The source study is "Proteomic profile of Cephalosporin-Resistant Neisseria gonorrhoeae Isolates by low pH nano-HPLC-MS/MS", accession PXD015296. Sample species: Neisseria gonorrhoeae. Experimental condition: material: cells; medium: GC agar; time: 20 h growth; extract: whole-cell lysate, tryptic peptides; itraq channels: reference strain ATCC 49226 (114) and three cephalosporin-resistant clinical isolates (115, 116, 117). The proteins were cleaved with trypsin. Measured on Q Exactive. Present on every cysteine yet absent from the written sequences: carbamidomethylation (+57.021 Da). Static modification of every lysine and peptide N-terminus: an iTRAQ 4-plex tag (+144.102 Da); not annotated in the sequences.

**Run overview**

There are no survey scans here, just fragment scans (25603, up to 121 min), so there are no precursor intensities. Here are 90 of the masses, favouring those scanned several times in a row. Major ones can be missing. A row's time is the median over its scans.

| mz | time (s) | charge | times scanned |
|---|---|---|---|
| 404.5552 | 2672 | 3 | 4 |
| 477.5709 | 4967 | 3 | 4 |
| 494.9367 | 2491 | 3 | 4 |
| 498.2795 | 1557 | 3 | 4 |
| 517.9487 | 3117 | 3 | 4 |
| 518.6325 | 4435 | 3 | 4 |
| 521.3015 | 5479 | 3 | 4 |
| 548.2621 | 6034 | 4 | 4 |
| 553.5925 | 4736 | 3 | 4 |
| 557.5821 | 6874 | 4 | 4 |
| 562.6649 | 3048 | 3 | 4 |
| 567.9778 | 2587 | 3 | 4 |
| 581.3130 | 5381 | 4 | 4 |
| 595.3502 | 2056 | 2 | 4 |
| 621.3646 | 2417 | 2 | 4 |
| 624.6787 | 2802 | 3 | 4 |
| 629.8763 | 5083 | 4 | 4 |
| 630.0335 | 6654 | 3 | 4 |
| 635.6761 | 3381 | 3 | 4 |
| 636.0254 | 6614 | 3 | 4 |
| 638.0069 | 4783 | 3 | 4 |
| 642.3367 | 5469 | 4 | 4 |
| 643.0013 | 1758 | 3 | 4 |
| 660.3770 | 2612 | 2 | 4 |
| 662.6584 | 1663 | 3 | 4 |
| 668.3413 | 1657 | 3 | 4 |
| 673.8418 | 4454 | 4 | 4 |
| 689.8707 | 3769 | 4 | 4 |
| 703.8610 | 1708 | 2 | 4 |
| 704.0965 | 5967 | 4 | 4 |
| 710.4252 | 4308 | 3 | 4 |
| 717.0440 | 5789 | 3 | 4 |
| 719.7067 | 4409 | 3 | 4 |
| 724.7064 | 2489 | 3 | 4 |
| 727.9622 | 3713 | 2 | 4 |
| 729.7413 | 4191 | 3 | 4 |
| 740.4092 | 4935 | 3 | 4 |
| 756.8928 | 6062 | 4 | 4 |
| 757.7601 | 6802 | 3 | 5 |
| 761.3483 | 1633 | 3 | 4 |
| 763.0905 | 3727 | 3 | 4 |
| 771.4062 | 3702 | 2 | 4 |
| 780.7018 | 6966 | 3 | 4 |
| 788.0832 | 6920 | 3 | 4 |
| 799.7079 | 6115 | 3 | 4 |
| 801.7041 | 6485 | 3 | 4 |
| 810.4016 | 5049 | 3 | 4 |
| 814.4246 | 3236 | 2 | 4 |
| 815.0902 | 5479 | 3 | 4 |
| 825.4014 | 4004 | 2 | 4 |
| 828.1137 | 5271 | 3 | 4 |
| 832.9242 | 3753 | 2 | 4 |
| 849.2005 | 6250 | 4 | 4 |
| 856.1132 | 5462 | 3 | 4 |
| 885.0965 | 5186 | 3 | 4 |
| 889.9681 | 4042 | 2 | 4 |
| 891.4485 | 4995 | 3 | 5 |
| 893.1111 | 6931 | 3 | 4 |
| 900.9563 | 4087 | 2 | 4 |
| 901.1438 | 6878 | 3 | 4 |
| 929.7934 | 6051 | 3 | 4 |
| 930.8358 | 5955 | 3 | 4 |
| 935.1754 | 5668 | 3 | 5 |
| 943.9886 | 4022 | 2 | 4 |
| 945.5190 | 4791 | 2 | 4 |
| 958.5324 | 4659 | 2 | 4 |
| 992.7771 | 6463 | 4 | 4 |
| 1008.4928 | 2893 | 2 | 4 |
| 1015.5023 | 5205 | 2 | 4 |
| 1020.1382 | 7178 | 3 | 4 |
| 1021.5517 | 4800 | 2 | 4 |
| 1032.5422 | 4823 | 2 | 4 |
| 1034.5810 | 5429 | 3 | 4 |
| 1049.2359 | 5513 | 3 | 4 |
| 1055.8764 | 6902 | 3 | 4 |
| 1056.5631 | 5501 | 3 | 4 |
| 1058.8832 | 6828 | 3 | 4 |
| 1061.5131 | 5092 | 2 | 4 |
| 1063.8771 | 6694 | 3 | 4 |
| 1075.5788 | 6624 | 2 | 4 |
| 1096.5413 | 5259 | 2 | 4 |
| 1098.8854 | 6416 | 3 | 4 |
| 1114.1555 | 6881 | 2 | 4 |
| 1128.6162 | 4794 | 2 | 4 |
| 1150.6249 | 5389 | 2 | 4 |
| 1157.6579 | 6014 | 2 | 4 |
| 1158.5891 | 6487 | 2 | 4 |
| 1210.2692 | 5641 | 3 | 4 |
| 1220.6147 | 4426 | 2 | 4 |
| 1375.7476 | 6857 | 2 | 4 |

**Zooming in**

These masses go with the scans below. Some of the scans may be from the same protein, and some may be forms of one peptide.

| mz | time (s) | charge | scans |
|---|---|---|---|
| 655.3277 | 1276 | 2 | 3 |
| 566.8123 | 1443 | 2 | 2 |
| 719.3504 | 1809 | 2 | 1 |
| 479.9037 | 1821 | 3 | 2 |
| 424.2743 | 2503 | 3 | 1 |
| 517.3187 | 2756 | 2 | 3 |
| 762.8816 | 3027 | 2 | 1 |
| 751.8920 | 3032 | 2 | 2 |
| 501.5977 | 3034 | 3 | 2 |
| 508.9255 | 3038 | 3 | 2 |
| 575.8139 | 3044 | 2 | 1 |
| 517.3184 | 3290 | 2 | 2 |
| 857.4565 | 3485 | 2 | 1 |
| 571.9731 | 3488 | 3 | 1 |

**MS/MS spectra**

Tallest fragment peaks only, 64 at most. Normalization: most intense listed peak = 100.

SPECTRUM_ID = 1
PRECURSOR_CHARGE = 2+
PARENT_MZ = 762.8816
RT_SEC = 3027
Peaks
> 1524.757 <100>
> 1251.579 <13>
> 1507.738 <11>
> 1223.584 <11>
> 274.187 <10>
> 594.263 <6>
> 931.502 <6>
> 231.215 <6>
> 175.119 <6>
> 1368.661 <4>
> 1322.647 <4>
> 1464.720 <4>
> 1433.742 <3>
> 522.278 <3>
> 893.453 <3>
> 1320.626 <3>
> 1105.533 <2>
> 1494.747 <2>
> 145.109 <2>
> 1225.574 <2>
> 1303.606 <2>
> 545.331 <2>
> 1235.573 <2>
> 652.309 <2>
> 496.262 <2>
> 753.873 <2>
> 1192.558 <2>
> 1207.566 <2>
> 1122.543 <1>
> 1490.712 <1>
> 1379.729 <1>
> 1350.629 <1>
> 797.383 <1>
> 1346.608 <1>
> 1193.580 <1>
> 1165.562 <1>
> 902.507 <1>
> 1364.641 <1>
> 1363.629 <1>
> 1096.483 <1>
Best hit: QSPDVVCIGEVR plus a sodium ion in place of a proton (+21.982 Da), site not determined
Estimated confidence: 0.40
Source protein: Twitching motility-like protein (pilT_2, A0AB74EAL9), if the peptide is right
Peaks accounted for: 175.119 y1 | 274.187 y2 | 931.502 y8 | 1165.562 y10 | 594.263 b4 | 1122.543 b9 | 1251.579 b10 | 1235.573 y11-NH3 | 1223.584 a10 | 753.873 precursor-H2O^2+ | 1524.757 precursor | 145.109 whole tag

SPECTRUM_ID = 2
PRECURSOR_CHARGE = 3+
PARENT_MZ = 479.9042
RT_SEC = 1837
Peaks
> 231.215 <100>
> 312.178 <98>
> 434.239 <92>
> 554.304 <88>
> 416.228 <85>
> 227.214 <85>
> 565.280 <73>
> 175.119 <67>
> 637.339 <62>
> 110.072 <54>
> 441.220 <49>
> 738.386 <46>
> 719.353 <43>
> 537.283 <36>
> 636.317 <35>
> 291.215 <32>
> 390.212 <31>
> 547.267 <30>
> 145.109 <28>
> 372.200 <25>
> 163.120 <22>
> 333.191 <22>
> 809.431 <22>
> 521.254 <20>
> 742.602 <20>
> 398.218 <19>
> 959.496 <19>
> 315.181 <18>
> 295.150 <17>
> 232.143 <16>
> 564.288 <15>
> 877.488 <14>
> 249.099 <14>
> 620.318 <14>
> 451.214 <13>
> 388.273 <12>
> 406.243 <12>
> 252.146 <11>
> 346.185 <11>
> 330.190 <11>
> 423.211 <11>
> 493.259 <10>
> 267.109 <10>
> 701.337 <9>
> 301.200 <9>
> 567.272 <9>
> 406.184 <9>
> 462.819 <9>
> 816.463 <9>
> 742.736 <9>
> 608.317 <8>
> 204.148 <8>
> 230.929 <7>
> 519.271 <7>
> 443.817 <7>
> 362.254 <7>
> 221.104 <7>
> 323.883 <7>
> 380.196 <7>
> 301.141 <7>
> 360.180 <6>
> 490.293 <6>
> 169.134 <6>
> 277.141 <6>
Best hit: STTMATM[Oxidation]LEHR
Estimated confidence: 0.99
Source protein: Twitching motility-like protein (pilT_2, A0AB74EAL9)
Peaks accounted for: 175.119 y1 | 312.178 y2 | 441.220 y3 | 554.304 y4 | 701.337 y5 | 232.143 b1 | 333.191 b2 | 434.239 b3 | 565.280 b4 | 636.317 b5 | 295.150 y2-NH3 | 423.211 y3-H2O | 537.283 y4-NH3 | 637.339 y5-CH4SO | 738.386 y6-CH4SO | 809.431 y7-CH4SO | 315.181 b2-H2O | 416.228 b3-H2O | 547.267 b4-H2O | 719.353 b6-H2O | 204.148 a1 | 406.243 a3 | 608.317 a5 | 249.099 int. EH-H2O | 267.109 int. EH | 380.196 int. LEH | 110.072 imm. H | 145.109 whole tag

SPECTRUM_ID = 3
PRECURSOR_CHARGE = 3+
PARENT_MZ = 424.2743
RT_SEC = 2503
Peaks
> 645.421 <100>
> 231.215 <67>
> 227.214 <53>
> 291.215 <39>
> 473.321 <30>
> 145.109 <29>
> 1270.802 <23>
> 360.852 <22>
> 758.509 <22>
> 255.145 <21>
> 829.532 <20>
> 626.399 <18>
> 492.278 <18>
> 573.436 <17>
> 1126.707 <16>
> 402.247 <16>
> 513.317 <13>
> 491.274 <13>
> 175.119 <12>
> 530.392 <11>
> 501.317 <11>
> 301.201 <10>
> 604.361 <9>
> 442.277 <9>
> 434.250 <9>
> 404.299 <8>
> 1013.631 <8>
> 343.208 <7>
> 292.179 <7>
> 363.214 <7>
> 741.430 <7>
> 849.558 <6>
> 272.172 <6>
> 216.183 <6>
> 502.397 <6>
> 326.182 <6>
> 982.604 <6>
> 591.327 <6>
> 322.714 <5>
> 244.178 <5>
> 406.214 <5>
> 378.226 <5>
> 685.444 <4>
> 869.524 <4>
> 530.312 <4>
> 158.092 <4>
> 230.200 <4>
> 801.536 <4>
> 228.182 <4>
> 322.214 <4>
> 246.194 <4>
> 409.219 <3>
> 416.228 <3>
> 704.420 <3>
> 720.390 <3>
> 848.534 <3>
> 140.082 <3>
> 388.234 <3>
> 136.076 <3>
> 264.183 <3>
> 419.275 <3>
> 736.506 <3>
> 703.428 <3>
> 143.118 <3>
Best hit: LKDLAVAPR
Estimated confidence: 0.99
Source protein: Twitching motility-like protein (pilT_2, A0AB74EAL9)
Peaks accounted for: 175.119 y1 | 272.172 y2 | 343.208 y3 | 442.277 y4 | 513.317 y5 | 626.399 y6 | 741.430 y7 | 1013.631 y8 | 530.392 b2 | 645.421 b3 | 758.509 b4 | 829.532 b5 | 158.092 y1-NH3 | 255.145 y2-NH3 | 326.182 y3-NH3 | 982.604 b7-NH3 | 230.200 a1 | 502.397 a2 | 501.317 int. KDL | 145.109 whole tag

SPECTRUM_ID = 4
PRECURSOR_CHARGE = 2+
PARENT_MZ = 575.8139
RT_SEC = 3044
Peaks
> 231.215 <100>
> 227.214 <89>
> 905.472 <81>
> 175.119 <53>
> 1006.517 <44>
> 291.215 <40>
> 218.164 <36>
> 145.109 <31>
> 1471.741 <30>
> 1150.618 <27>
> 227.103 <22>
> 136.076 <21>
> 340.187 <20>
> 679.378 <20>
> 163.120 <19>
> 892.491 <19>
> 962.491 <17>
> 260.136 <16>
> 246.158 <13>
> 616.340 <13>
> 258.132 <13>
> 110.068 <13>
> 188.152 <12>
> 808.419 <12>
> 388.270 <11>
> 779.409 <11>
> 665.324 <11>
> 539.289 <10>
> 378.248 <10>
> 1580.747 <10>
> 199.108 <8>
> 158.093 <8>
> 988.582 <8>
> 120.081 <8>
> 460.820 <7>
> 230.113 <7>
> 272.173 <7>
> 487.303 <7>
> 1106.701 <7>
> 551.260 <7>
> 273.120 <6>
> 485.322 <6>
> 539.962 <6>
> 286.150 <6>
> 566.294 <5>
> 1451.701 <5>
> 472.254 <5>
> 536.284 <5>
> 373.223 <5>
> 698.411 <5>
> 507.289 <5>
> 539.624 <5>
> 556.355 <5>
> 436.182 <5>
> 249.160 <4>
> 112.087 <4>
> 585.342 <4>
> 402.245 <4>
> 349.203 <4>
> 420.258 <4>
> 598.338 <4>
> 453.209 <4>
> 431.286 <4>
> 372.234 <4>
Best hit: TPELLYDR
Estimated confidence: 0.99
Source protein: Twitching motility-like protein (pilT_2, A0AB74EAL9)
Peaks accounted for: 175.119 y1 | 453.209 y3 | 566.294 y4 | 679.378 y5 | 340.187 y5^2+ | 808.419 y6 | 905.472 y7 | 246.158 b1 | 472.254 b3 | 585.342 b4 | 698.411 b5 | 158.093 y1-NH3 | 273.120 y2-NH3 | 436.182 y3-NH3 | 218.164 a1 | 1150.618 precursor | 112.087 imm. R-NH3 | 136.076 imm. Y | 145.109 whole tag

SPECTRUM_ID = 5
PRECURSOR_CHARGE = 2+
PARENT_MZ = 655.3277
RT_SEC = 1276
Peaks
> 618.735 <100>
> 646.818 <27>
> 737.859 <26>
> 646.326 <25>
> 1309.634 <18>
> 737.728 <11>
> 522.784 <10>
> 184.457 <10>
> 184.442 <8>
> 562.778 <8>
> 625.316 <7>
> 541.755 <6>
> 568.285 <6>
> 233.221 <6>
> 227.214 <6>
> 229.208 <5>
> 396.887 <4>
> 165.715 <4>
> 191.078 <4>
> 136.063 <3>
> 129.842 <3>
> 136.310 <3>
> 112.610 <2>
Best hit: unidentified

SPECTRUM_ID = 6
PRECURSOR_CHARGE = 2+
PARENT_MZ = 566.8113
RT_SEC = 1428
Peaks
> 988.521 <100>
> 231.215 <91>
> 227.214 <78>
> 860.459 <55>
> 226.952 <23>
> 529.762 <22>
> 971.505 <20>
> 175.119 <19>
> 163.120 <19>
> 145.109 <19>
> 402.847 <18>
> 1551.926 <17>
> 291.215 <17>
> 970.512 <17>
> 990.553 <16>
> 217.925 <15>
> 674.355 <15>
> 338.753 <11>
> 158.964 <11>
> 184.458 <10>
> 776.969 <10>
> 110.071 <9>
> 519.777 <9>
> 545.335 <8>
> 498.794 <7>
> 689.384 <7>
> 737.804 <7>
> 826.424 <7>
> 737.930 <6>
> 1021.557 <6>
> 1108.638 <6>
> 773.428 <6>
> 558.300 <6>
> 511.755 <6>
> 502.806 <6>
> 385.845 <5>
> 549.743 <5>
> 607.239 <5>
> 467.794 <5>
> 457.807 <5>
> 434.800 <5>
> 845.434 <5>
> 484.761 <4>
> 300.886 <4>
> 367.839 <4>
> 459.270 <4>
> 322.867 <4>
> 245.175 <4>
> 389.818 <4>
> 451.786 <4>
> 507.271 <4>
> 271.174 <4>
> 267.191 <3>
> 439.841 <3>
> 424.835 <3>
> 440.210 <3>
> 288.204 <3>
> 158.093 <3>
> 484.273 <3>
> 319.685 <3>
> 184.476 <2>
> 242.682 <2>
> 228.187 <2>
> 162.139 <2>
Best hit: QSVSANNLR
Estimated confidence: 0.98
Source protein: Twitching motility-like protein (pilT_2, A0AB74EAL9)
Peaks accounted for: 175.119 y1 | 288.204 y2 | 674.355 y6 | 773.428 y7 | 860.459 y8 | 459.270 b3 | 845.434 b7 | 158.093 y1-NH3 | 271.174 y2-NH3 | 245.175 a1 | 558.300 precursor-NH3^2+ | 145.109 whole tag

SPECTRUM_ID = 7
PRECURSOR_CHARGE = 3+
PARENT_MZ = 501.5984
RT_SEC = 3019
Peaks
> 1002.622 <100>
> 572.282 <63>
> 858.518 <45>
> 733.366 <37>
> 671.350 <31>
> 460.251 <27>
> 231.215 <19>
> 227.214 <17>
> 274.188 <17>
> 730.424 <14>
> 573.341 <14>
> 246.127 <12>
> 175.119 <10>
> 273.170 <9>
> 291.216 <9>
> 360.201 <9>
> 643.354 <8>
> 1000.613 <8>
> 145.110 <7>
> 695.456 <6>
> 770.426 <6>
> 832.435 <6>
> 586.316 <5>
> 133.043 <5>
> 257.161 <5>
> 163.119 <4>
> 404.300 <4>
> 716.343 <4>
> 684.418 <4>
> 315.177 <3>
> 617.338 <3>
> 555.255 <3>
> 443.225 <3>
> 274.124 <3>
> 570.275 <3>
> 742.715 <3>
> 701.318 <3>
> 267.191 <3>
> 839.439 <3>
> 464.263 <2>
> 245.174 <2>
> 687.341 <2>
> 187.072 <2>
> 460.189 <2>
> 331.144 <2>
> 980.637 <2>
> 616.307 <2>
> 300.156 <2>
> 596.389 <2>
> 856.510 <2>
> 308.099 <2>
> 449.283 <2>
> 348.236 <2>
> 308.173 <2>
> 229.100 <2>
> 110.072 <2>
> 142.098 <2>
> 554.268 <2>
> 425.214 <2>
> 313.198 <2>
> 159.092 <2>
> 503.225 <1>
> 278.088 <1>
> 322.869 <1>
Best hit: QSPDVVCIGEVR
Estimated confidence: 0.99
Source protein: Twitching motility-like protein (pilT_2, A0AB74EAL9)
Peaks accounted for: 175.119 y1 | 274.188 y2 | 460.251 y4 | 573.341 y5 | 733.366 y6 | 832.435 y7 | 273.170 b1 | 360.201 b2 | 572.282 b4 | 671.350 b5 | 770.426 b6 | 257.161 y2-NH3 | 443.225 y4-NH3 | 716.343 y6-NH3 | 554.268 b4-H2O | 555.255 b4-NH3 | 245.174 a1 | 643.354 a5 | 187.072 int. GE | 246.127 int. CI-CO | 274.124 int. CI | 300.156 int. IGE | 331.144 int. CIG | 460.189 int. CIGE | 133.043 imm. C(cam) | 145.110 whole tag

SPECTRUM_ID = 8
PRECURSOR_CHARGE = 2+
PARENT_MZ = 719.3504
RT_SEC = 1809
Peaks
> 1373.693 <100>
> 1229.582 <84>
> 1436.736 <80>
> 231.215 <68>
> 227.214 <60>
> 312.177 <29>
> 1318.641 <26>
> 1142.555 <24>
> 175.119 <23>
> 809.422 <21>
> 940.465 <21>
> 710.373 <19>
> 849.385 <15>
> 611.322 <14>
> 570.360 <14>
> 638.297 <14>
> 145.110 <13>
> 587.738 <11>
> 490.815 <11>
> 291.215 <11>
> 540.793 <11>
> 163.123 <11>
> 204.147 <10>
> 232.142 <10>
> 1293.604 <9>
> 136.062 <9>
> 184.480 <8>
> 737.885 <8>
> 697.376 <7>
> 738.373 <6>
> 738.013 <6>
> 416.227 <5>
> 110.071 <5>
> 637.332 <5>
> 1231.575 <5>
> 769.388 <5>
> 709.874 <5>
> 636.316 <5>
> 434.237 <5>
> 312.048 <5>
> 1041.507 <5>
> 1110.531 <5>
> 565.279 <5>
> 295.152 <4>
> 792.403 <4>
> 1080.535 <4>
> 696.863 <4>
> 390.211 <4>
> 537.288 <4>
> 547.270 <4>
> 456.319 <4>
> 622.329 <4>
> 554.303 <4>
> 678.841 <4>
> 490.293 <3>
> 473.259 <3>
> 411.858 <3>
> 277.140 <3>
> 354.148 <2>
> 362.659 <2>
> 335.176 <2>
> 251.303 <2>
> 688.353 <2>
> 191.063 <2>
The same neutral mass as scan 2, at another charge and at about the same time. The peaks in common include scan 2's b1, b3, b4, b5, y1, y2 and y4.
Best hit: STTMATM[Oxidation]LEHR
Estimated confidence: 0.90
Source protein: Twitching motility-like protein (pilT_2, A0AB74EAL9)
Peaks accounted for: 175.119 y1 | 312.177 y2 | 554.303 y4 | 232.142 b1 | 434.237 b3 | 565.279 b4 | 636.316 b5 | 295.152 y2-NH3 | 809.422 y7-CH4SO | 940.465 y8-CH4SO | 416.227 b3-H2O | 547.270 b4-H2O | 204.147 a1 | 110.071 imm. H | 145.110 whole tag

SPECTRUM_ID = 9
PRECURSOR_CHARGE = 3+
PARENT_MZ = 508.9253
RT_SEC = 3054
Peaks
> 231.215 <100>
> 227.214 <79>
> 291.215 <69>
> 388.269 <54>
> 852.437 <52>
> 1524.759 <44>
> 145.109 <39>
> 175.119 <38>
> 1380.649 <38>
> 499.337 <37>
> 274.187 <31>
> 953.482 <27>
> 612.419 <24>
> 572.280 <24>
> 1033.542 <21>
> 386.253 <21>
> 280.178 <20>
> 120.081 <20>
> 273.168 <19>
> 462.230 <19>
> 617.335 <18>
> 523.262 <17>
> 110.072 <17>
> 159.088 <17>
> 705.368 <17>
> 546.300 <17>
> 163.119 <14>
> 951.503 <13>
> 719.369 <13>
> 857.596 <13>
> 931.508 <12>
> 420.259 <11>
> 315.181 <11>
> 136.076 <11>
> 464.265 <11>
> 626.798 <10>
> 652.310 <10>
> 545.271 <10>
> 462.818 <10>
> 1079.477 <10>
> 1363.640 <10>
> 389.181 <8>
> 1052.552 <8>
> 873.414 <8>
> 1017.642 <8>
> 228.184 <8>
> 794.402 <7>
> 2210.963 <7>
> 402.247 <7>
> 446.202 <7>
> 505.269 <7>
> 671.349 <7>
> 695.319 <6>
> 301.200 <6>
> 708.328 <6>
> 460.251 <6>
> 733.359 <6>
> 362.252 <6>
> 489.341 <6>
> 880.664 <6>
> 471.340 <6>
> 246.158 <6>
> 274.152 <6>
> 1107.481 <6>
Best hit: unknown

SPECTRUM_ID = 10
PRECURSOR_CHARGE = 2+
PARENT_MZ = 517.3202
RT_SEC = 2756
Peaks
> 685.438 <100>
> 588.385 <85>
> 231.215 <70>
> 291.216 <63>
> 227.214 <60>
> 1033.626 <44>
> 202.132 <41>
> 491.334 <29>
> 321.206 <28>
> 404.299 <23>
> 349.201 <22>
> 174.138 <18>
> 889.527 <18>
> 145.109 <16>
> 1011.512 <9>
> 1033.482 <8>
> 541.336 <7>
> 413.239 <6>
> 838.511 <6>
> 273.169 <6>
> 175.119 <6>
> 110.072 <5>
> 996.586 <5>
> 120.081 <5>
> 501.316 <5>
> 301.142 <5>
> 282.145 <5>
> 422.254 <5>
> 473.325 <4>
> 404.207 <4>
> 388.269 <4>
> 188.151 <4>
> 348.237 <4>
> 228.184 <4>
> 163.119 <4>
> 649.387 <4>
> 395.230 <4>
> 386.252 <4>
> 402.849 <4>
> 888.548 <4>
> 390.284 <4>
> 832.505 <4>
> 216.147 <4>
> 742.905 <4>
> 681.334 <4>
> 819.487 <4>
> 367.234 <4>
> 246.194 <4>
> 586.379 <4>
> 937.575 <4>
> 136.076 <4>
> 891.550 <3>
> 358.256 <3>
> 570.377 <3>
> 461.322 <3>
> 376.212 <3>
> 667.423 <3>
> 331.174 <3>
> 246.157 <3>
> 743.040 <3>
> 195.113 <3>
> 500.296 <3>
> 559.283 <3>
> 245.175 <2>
Best hit: GFPPSLK
Estimated confidence: 0.99
Source protein: Twitching motility-like protein (pilT_2, A0AB74EAL9)
Peaks accounted for: 291.216 y1 | 404.299 y2 | 491.334 y3 | 588.385 y4 | 685.438 y5 | 832.505 y6 | 202.132 b1 | 349.201 b2 | 473.325 y3-H2O | 570.377 y4-H2O | 667.423 y5-H2O | 174.138 a1 | 321.206 a2 | 1033.626 precursor | 195.113 int. PP | 282.145 int. PPS | 395.230 int. PPSL | 120.081 imm. F | 145.109 whole tag

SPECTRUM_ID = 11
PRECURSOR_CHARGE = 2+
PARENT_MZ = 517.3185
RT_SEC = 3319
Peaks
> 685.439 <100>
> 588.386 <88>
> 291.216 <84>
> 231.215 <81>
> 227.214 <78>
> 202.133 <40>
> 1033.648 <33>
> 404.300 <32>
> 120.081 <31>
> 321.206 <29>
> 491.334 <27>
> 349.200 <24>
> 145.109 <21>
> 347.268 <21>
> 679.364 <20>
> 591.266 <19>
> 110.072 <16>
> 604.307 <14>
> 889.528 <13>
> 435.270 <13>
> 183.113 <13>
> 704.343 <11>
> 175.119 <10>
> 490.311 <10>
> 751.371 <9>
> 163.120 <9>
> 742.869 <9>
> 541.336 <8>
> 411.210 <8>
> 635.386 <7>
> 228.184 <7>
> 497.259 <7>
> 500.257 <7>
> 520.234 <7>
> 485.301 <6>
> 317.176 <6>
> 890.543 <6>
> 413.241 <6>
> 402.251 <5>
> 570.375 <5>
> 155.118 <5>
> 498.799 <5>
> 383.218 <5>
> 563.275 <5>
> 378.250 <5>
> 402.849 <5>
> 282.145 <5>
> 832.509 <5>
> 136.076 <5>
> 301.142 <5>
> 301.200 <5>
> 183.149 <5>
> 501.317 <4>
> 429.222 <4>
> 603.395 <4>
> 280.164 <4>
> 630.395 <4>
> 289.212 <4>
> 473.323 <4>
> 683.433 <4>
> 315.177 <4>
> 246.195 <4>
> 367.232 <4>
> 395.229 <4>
Same precursor as scan 10, but 9 min later. The peaks in common include that scan's b1, b2, y1, y2, y3, y4, y5 and y6.
Best hit: GFPPSLK
Estimated confidence: 0.99
Source protein: Twitching motility-like protein (pilT_2, A0AB74EAL9)
Peaks accounted for: 291.216 y1 | 404.300 y2 | 491.334 y3 | 588.386 y4 | 685.439 y5 | 832.509 y6 | 202.133 b1 | 349.200 b2 | 473.323 y3-H2O | 570.375 y4-H2O | 321.206 a2 | 282.145 int. PPS | 395.229 int. PPSL | 120.081 imm. F | 145.109 whole tag
Another precursor seems to contribute: QSCAIPLSLGSK, 3+, precursor 516.96. Ions: 378.250 y2 | 435.270 y3 | 520.234 b3 | 591.266 b4 | 635.386 y5

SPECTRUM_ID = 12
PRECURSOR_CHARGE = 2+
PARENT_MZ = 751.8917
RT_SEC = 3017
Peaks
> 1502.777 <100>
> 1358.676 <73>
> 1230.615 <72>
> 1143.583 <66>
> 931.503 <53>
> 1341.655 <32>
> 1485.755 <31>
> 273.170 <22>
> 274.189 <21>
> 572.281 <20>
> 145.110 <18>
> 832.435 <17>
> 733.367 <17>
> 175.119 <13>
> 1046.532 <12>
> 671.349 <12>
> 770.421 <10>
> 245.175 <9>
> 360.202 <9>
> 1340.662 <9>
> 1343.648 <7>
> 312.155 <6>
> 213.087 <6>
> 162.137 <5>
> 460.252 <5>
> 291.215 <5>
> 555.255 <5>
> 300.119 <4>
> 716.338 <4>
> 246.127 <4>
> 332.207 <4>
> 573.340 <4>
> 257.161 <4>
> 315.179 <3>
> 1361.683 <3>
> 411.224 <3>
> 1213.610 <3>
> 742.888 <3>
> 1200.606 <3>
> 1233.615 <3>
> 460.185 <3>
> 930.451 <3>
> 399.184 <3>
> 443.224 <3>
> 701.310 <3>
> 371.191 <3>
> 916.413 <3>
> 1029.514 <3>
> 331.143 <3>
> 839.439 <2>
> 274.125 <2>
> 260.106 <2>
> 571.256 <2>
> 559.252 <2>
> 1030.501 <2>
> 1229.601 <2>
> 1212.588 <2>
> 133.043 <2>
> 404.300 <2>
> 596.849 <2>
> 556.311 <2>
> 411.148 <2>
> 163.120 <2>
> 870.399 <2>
The same neutral mass as scan 7, at another charge and at about the same time. Recurring here: that scan's b5, b6, y1, y2, y4, y5, y6 and y7.
Best hit: QSPDVVCIGEVR
Estimated confidence: 0.99
Source protein: Twitching motility-like protein (pilT_2, A0AB74EAL9)
Peaks accounted for: 175.119 y1 | 274.189 y2 | 460.252 y4 | 573.340 y5 | 733.367 y6 | 832.435 y7 | 931.503 y8 | 1046.532 y9 | 1143.583 y10 | 1230.615 y11 | 273.170 b1 | 360.202 b2 | 572.281 b4 | 671.349 b5 | 770.421 b6 | 930.451 b7 | 1229.601 b10 | 257.161 y2-NH3 | 443.224 y4-NH3 | 556.311 y5-NH3 | 716.338 y6-NH3 | 1029.514 y9-NH3 | 555.255 b4-NH3 | 245.175 a1 | 332.207 a2 | 742.888 precursor-H2O^2+ | 1502.777 precursor | 213.087 int. PD | 260.106 int. VC | 300.119 int. SPD | 312.155 int. PDV | 331.143 int. CIG | 411.224 int. PDVV | 460.185 int. CIGE | 571.256 int. PDVVC | 133.043 imm. C(cam) | 145.110 whole tag

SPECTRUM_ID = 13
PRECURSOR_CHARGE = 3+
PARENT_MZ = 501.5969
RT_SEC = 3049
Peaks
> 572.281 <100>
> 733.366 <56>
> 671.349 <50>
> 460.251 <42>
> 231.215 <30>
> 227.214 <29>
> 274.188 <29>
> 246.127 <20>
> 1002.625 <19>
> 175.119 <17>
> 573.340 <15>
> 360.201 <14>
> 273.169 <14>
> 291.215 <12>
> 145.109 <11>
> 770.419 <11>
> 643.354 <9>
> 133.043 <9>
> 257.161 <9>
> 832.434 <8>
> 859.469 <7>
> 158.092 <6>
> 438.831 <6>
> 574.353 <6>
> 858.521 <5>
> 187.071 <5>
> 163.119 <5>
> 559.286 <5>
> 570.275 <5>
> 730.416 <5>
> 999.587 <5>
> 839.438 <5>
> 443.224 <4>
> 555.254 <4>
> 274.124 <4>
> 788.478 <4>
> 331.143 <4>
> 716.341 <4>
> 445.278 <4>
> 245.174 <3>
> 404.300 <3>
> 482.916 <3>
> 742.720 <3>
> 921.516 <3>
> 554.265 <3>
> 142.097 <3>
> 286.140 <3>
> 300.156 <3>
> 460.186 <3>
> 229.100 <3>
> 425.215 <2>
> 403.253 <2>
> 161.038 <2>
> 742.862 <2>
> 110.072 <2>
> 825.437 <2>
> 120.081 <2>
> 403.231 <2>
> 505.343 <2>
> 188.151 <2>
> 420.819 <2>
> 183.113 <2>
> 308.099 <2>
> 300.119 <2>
Same neutral mass as scan 12, at another charge. Shared peaks include that scan's b5, b6, y1, y2, y4, y5, y6 and y7.
Best hit: QSPDVVCIGEVR
Estimated confidence: 0.99
Source protein: Twitching motility-like protein (pilT_2, A0AB74EAL9)
Peaks accounted for: 175.119 y1 | 274.188 y2 | 403.231 y3 | 460.251 y4 | 573.340 y5 | 733.366 y6 | 832.434 y7 | 273.169 b1 | 360.201 b2 | 572.281 b4 | 671.349 b5 | 770.419 b6 | 158.092 y1-NH3 | 257.161 y2-NH3 | 443.224 y4-NH3 | 716.341 y6-NH3 | 554.265 b4-H2O | 555.254 b4-NH3 | 245.174 a1 | 643.354 a5 | 187.071 int. GE | 246.127 int. CI-CO | 274.124 int. CI | 286.140 int. GEV | 300.119 int. SPD | 300.156 int. IGE | 331.143 int. CIG | 460.186 int. CIGE | 133.043 imm. C(cam) | 145.109 whole tag

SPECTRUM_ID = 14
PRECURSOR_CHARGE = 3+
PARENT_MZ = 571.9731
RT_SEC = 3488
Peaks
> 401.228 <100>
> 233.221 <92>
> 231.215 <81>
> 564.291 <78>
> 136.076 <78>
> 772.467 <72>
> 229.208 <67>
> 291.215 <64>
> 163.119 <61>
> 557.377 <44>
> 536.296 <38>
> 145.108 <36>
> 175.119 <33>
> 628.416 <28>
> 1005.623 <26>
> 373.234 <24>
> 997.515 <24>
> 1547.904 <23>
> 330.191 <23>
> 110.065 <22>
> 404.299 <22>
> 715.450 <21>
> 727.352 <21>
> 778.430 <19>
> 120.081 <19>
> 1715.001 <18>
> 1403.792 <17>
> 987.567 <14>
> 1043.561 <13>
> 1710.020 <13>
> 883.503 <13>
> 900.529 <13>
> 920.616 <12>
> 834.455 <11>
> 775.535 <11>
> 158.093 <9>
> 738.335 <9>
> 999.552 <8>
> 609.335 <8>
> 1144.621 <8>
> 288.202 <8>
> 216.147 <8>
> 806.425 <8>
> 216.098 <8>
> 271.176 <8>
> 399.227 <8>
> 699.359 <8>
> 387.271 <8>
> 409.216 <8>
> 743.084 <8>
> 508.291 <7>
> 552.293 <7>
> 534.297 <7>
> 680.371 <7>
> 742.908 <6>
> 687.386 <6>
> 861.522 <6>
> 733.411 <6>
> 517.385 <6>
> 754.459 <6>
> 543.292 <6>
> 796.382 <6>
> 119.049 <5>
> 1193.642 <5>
Best hit: ANAYYSQGSAGLVLR
Estimated confidence: 0.99
Source protein: Twitching motility-like protein (pilT_2, A0AB74EAL9)
Peaks accounted for: 175.119 y1 | 288.202 y2 | 387.271 y3 | 557.377 y5 | 628.416 y6 | 715.450 y7 | 772.467 y8 | 900.529 y9 | 987.567 y10 | 216.147 b1 | 330.191 b2 | 401.228 b3 | 564.291 b4 | 727.352 b5 | 158.093 y1-NH3 | 271.176 y2-NH3 | 754.459 y8-H2O | 883.503 y9-NH3 | 796.382 b6-H2O | 373.234 a3 | 536.296 a4 | 699.359 a5 | 216.098 int. SQ | 136.076 imm. Y | 145.108 whole tag

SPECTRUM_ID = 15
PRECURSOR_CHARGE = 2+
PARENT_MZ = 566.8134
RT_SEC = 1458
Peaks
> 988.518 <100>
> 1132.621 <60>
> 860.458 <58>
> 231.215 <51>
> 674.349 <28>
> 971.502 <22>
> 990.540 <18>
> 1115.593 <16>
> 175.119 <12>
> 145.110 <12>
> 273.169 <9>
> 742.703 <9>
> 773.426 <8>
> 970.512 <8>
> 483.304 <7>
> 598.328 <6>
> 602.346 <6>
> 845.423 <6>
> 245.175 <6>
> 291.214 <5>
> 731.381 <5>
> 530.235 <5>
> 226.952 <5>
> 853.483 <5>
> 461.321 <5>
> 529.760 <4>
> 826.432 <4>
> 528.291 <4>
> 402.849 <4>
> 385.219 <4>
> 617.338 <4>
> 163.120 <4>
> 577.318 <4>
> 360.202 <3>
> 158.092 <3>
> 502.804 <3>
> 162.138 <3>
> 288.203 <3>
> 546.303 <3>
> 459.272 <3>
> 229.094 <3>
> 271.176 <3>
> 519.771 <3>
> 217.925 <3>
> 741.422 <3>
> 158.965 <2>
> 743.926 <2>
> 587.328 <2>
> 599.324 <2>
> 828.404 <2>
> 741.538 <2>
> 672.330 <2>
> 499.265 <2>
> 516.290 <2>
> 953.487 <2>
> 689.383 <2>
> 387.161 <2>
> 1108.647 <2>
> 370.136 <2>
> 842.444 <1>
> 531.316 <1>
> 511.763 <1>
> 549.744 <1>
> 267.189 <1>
The same precursor as scan 6. Shared peaks include that scan's b3, b7, y1, y2, y7 and y8.
Best hit: QSVSANNLR
Estimated confidence: 0.99
Source protein: Twitching motility-like protein (pilT_2, A0AB74EAL9)
Peaks accounted for: 175.119 y1 | 288.203 y2 | 516.290 y4 | 587.328 y5 | 773.426 y7 | 860.458 y8 | 273.169 b1 | 360.202 b2 | 459.272 b3 | 546.303 b4 | 617.338 b5 | 731.381 b6 | 845.423 b7 | 158.092 y1-NH3 | 271.176 y2-NH3 | 385.219 y3-NH3 | 499.265 y4-NH3 | 842.444 y8-H2O | 528.291 b4-H2O | 599.324 b5-H2O | 828.404 b7-NH3 | 245.175 a1 | 1132.621 precursor | 387.161 int. SANN | 145.110 whole tag

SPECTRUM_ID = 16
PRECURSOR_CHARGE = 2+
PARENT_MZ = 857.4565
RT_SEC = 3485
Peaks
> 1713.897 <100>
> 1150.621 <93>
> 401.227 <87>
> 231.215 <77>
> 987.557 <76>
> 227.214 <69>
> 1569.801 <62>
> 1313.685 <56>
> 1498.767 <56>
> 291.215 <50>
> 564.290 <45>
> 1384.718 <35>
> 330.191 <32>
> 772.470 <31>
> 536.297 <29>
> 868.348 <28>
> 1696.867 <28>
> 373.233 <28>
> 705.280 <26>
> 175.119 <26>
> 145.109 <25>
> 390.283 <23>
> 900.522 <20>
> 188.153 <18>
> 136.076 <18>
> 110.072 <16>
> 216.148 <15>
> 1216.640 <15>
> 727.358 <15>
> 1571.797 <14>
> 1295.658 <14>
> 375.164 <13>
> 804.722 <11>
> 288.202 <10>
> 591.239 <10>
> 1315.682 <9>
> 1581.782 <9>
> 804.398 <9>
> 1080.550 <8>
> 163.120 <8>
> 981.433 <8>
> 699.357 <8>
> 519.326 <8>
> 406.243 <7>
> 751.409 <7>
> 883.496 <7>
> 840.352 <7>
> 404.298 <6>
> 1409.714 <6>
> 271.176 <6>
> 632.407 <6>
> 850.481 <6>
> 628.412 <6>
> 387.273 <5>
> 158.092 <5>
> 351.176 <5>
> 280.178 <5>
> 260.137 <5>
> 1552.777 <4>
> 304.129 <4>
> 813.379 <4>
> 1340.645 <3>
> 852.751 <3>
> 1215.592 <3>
Same neutral mass as scan 14, in a different charge state and at about the same time. The peaks in common include that scan's b5, y1, y2, y3, y6, y8, y9 and y10.
Best hit: ANAYYSQGSAGLVLR
Estimated confidence: 0.99
Source protein: Twitching motility-like protein (pilT_2, A0AB74EAL9)
Peaks accounted for: 175.119 y1 | 288.202 y2 | 387.273 y3 | 628.412 y6 | 772.470 y8 | 900.522 y9 | 987.557 y10 | 1150.621 y11 | 1313.685 y12 | 1384.718 y13 | 1498.767 y14 | 216.148 b1 | 330.191 b2 | 401.227 b3 | 564.290 b4 | 727.358 b5 | 158.092 y1-NH3 | 271.176 y2-NH3 | 883.496 y9-NH3 | 1295.658 y12-H2O | 188.153 a1 | 373.233 a3 | 536.297 a4 | 699.357 a5 | 1713.897 precursor | 136.076 imm. Y | 145.109 whole tag

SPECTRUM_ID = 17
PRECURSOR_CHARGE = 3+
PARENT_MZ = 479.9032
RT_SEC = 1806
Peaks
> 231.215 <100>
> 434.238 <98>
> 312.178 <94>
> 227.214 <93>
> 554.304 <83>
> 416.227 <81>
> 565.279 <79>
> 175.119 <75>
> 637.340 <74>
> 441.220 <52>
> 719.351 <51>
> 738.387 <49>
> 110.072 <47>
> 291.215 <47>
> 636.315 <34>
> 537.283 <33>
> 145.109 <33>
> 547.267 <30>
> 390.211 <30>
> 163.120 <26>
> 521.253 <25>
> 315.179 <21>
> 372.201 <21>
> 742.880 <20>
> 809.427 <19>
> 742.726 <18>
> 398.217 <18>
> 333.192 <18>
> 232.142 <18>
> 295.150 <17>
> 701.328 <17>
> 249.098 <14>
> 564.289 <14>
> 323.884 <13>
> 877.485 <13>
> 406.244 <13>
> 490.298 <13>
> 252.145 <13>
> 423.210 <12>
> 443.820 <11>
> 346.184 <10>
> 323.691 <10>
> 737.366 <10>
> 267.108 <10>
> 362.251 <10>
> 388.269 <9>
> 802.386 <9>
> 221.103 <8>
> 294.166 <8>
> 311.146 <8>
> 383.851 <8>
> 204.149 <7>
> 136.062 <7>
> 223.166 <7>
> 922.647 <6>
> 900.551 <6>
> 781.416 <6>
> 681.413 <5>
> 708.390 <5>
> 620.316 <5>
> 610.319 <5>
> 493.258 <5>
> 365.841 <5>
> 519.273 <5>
The same neutral mass as scan 8, in a different charge state and at about the same time. Recurring here: that scan's b1, b3, b4, b5, y1, y2 and y4.
Best hit: STTMATM[Oxidation]LEHR
Estimated confidence: 0.99
Source protein: Twitching motility-like protein (pilT_2, A0AB74EAL9)
Peaks accounted for: 175.119 y1 | 312.178 y2 | 441.220 y3 | 554.304 y4 | 701.328 y5 | 802.386 y6 | 232.142 b1 | 333.192 b2 | 434.238 b3 | 565.279 b4 | 636.315 b5 | 737.366 b6 | 294.166 y2-H2O | 295.150 y2-NH3 | 423.210 y3-H2O | 537.283 y4-NH3 | 637.340 y5-CH4SO | 738.387 y6-CH4SO | 809.427 y7-CH4SO | 315.179 b2-H2O | 416.227 b3-H2O | 547.267 b4-H2O | 719.351 b6-H2O | 204.149 a1 | 406.244 a3 | 249.098 int. EH-H2O | 267.108 int. EH | 110.072 imm. H | 145.109 whole tag

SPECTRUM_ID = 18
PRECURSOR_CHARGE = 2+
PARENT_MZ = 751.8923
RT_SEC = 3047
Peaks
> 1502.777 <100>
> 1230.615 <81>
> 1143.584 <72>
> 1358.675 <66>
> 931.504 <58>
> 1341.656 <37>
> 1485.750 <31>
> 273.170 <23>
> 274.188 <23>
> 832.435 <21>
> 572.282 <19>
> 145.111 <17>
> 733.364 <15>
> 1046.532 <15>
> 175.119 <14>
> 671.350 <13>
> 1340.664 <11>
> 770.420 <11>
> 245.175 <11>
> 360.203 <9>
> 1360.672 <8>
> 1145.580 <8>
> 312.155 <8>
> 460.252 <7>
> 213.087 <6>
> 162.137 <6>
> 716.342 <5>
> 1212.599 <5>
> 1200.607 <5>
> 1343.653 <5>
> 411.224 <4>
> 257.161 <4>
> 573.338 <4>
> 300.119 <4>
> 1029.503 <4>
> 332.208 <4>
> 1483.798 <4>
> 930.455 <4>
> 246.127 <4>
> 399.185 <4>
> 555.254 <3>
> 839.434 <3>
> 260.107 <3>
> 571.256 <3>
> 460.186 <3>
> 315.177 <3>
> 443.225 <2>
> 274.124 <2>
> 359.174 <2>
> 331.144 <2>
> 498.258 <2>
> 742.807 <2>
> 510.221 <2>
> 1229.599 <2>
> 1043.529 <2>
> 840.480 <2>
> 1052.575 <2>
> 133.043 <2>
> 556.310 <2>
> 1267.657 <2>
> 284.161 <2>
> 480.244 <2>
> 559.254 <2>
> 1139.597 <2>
Same neutral mass as scan 13, in a different charge state and at about the same time. Recurring here: scan 13's b5, b6, y1, y2, y4, y5, y6 and y7.
Best hit: QSPDVVCIGEVR
Estimated confidence: 0.99
Source protein: Twitching motility-like protein (pilT_2, A0AB74EAL9)
Peaks accounted for: 175.119 y1 | 274.188 y2 | 460.252 y4 | 573.338 y5 | 733.364 y6 | 832.435 y7 | 931.504 y8 | 1046.532 y9 | 1143.584 y10 | 1230.615 y11 | 273.170 b1 | 360.203 b2 | 572.282 b4 | 671.350 b5 | 770.420 b6 | 930.455 b7 | 1043.529 b8 | 1229.599 b10 | 257.161 y2-NH3 | 443.225 y4-NH3 | 556.310 y5-NH3 | 716.342 y6-NH3 | 1029.503 y9-NH3 | 1212.599 y11-H2O | 555.254 b4-NH3 | 245.175 a1 | 332.208 a2 | 1502.777 precursor | 213.087 int. PD | 246.127 int. CI-CO | 260.107 int. VC | 274.124 int. CI | 300.119 int. SPD | 312.155 int. PDV | 331.144 int. CIG | 359.174 int. VVC | 399.185 int. SPDV | 411.224 int. PDVV | 460.186 int. CIGE | 571.256 int. PDVVC | 133.043 imm. C(cam) | 145.111 whole tag

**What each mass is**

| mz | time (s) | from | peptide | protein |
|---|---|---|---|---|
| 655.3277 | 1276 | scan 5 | no label | - |
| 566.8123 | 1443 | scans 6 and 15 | QSVSANNLR | Twitching motility-like protein (A0AB74EAL9) |
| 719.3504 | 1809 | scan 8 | STTMATM[Oxidation]LEHR | Twitching motility-like protein (A0AB74EAL9) |
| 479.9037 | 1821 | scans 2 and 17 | STTMATM[Oxidation]LEHR | Twitching motility-like protein (A0AB74EAL9) |
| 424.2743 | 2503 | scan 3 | LKDLAVAPR | Twitching motility-like protein (A0AB74EAL9) |
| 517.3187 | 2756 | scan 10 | GFPPSLK | Twitching motility-like protein (A0AB74EAL9) |
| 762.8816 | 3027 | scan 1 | QSPDVVCIGEVR, carrying a sodium ion in place of a proton (+21.982 Da) at an undetermined site (only a guess) | Twitching motility-like protein (A0AB74EAL9), if the peptide is right |
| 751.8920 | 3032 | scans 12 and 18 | QSPDVVCIGEVR | Twitching motility-like protein (A0AB74EAL9) |
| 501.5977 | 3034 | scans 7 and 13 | QSPDVVCIGEVR | Twitching motility-like protein (A0AB74EAL9) |
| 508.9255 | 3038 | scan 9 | no label | - |
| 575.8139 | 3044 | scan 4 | TPELLYDR | Twitching motility-like protein (A0AB74EAL9) |
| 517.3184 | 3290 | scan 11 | GFPPSLK | Twitching motility-like protein (A0AB74EAL9) |
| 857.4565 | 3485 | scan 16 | ANAYYSQGSAGLVLR | Twitching motility-like protein (A0AB74EAL9) |
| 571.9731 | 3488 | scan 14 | ANAYYSQGSAGLVLR | Twitching motility-like protein (A0AB74EAL9) |

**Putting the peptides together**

- Scans 2, 3, 4, 6, 7, 8, 10, 11, 12, 13, 14, 15, 16, 17 and 18: 7 peptides of Twitching motility-like protein (pilT_2, A0AB74EAL9). These scans cover residues 59-65, 119-133, 151-159, 173-183, 231-242, 374-382 and 393-400 of its 408 residues. Scan 1 may belong here too.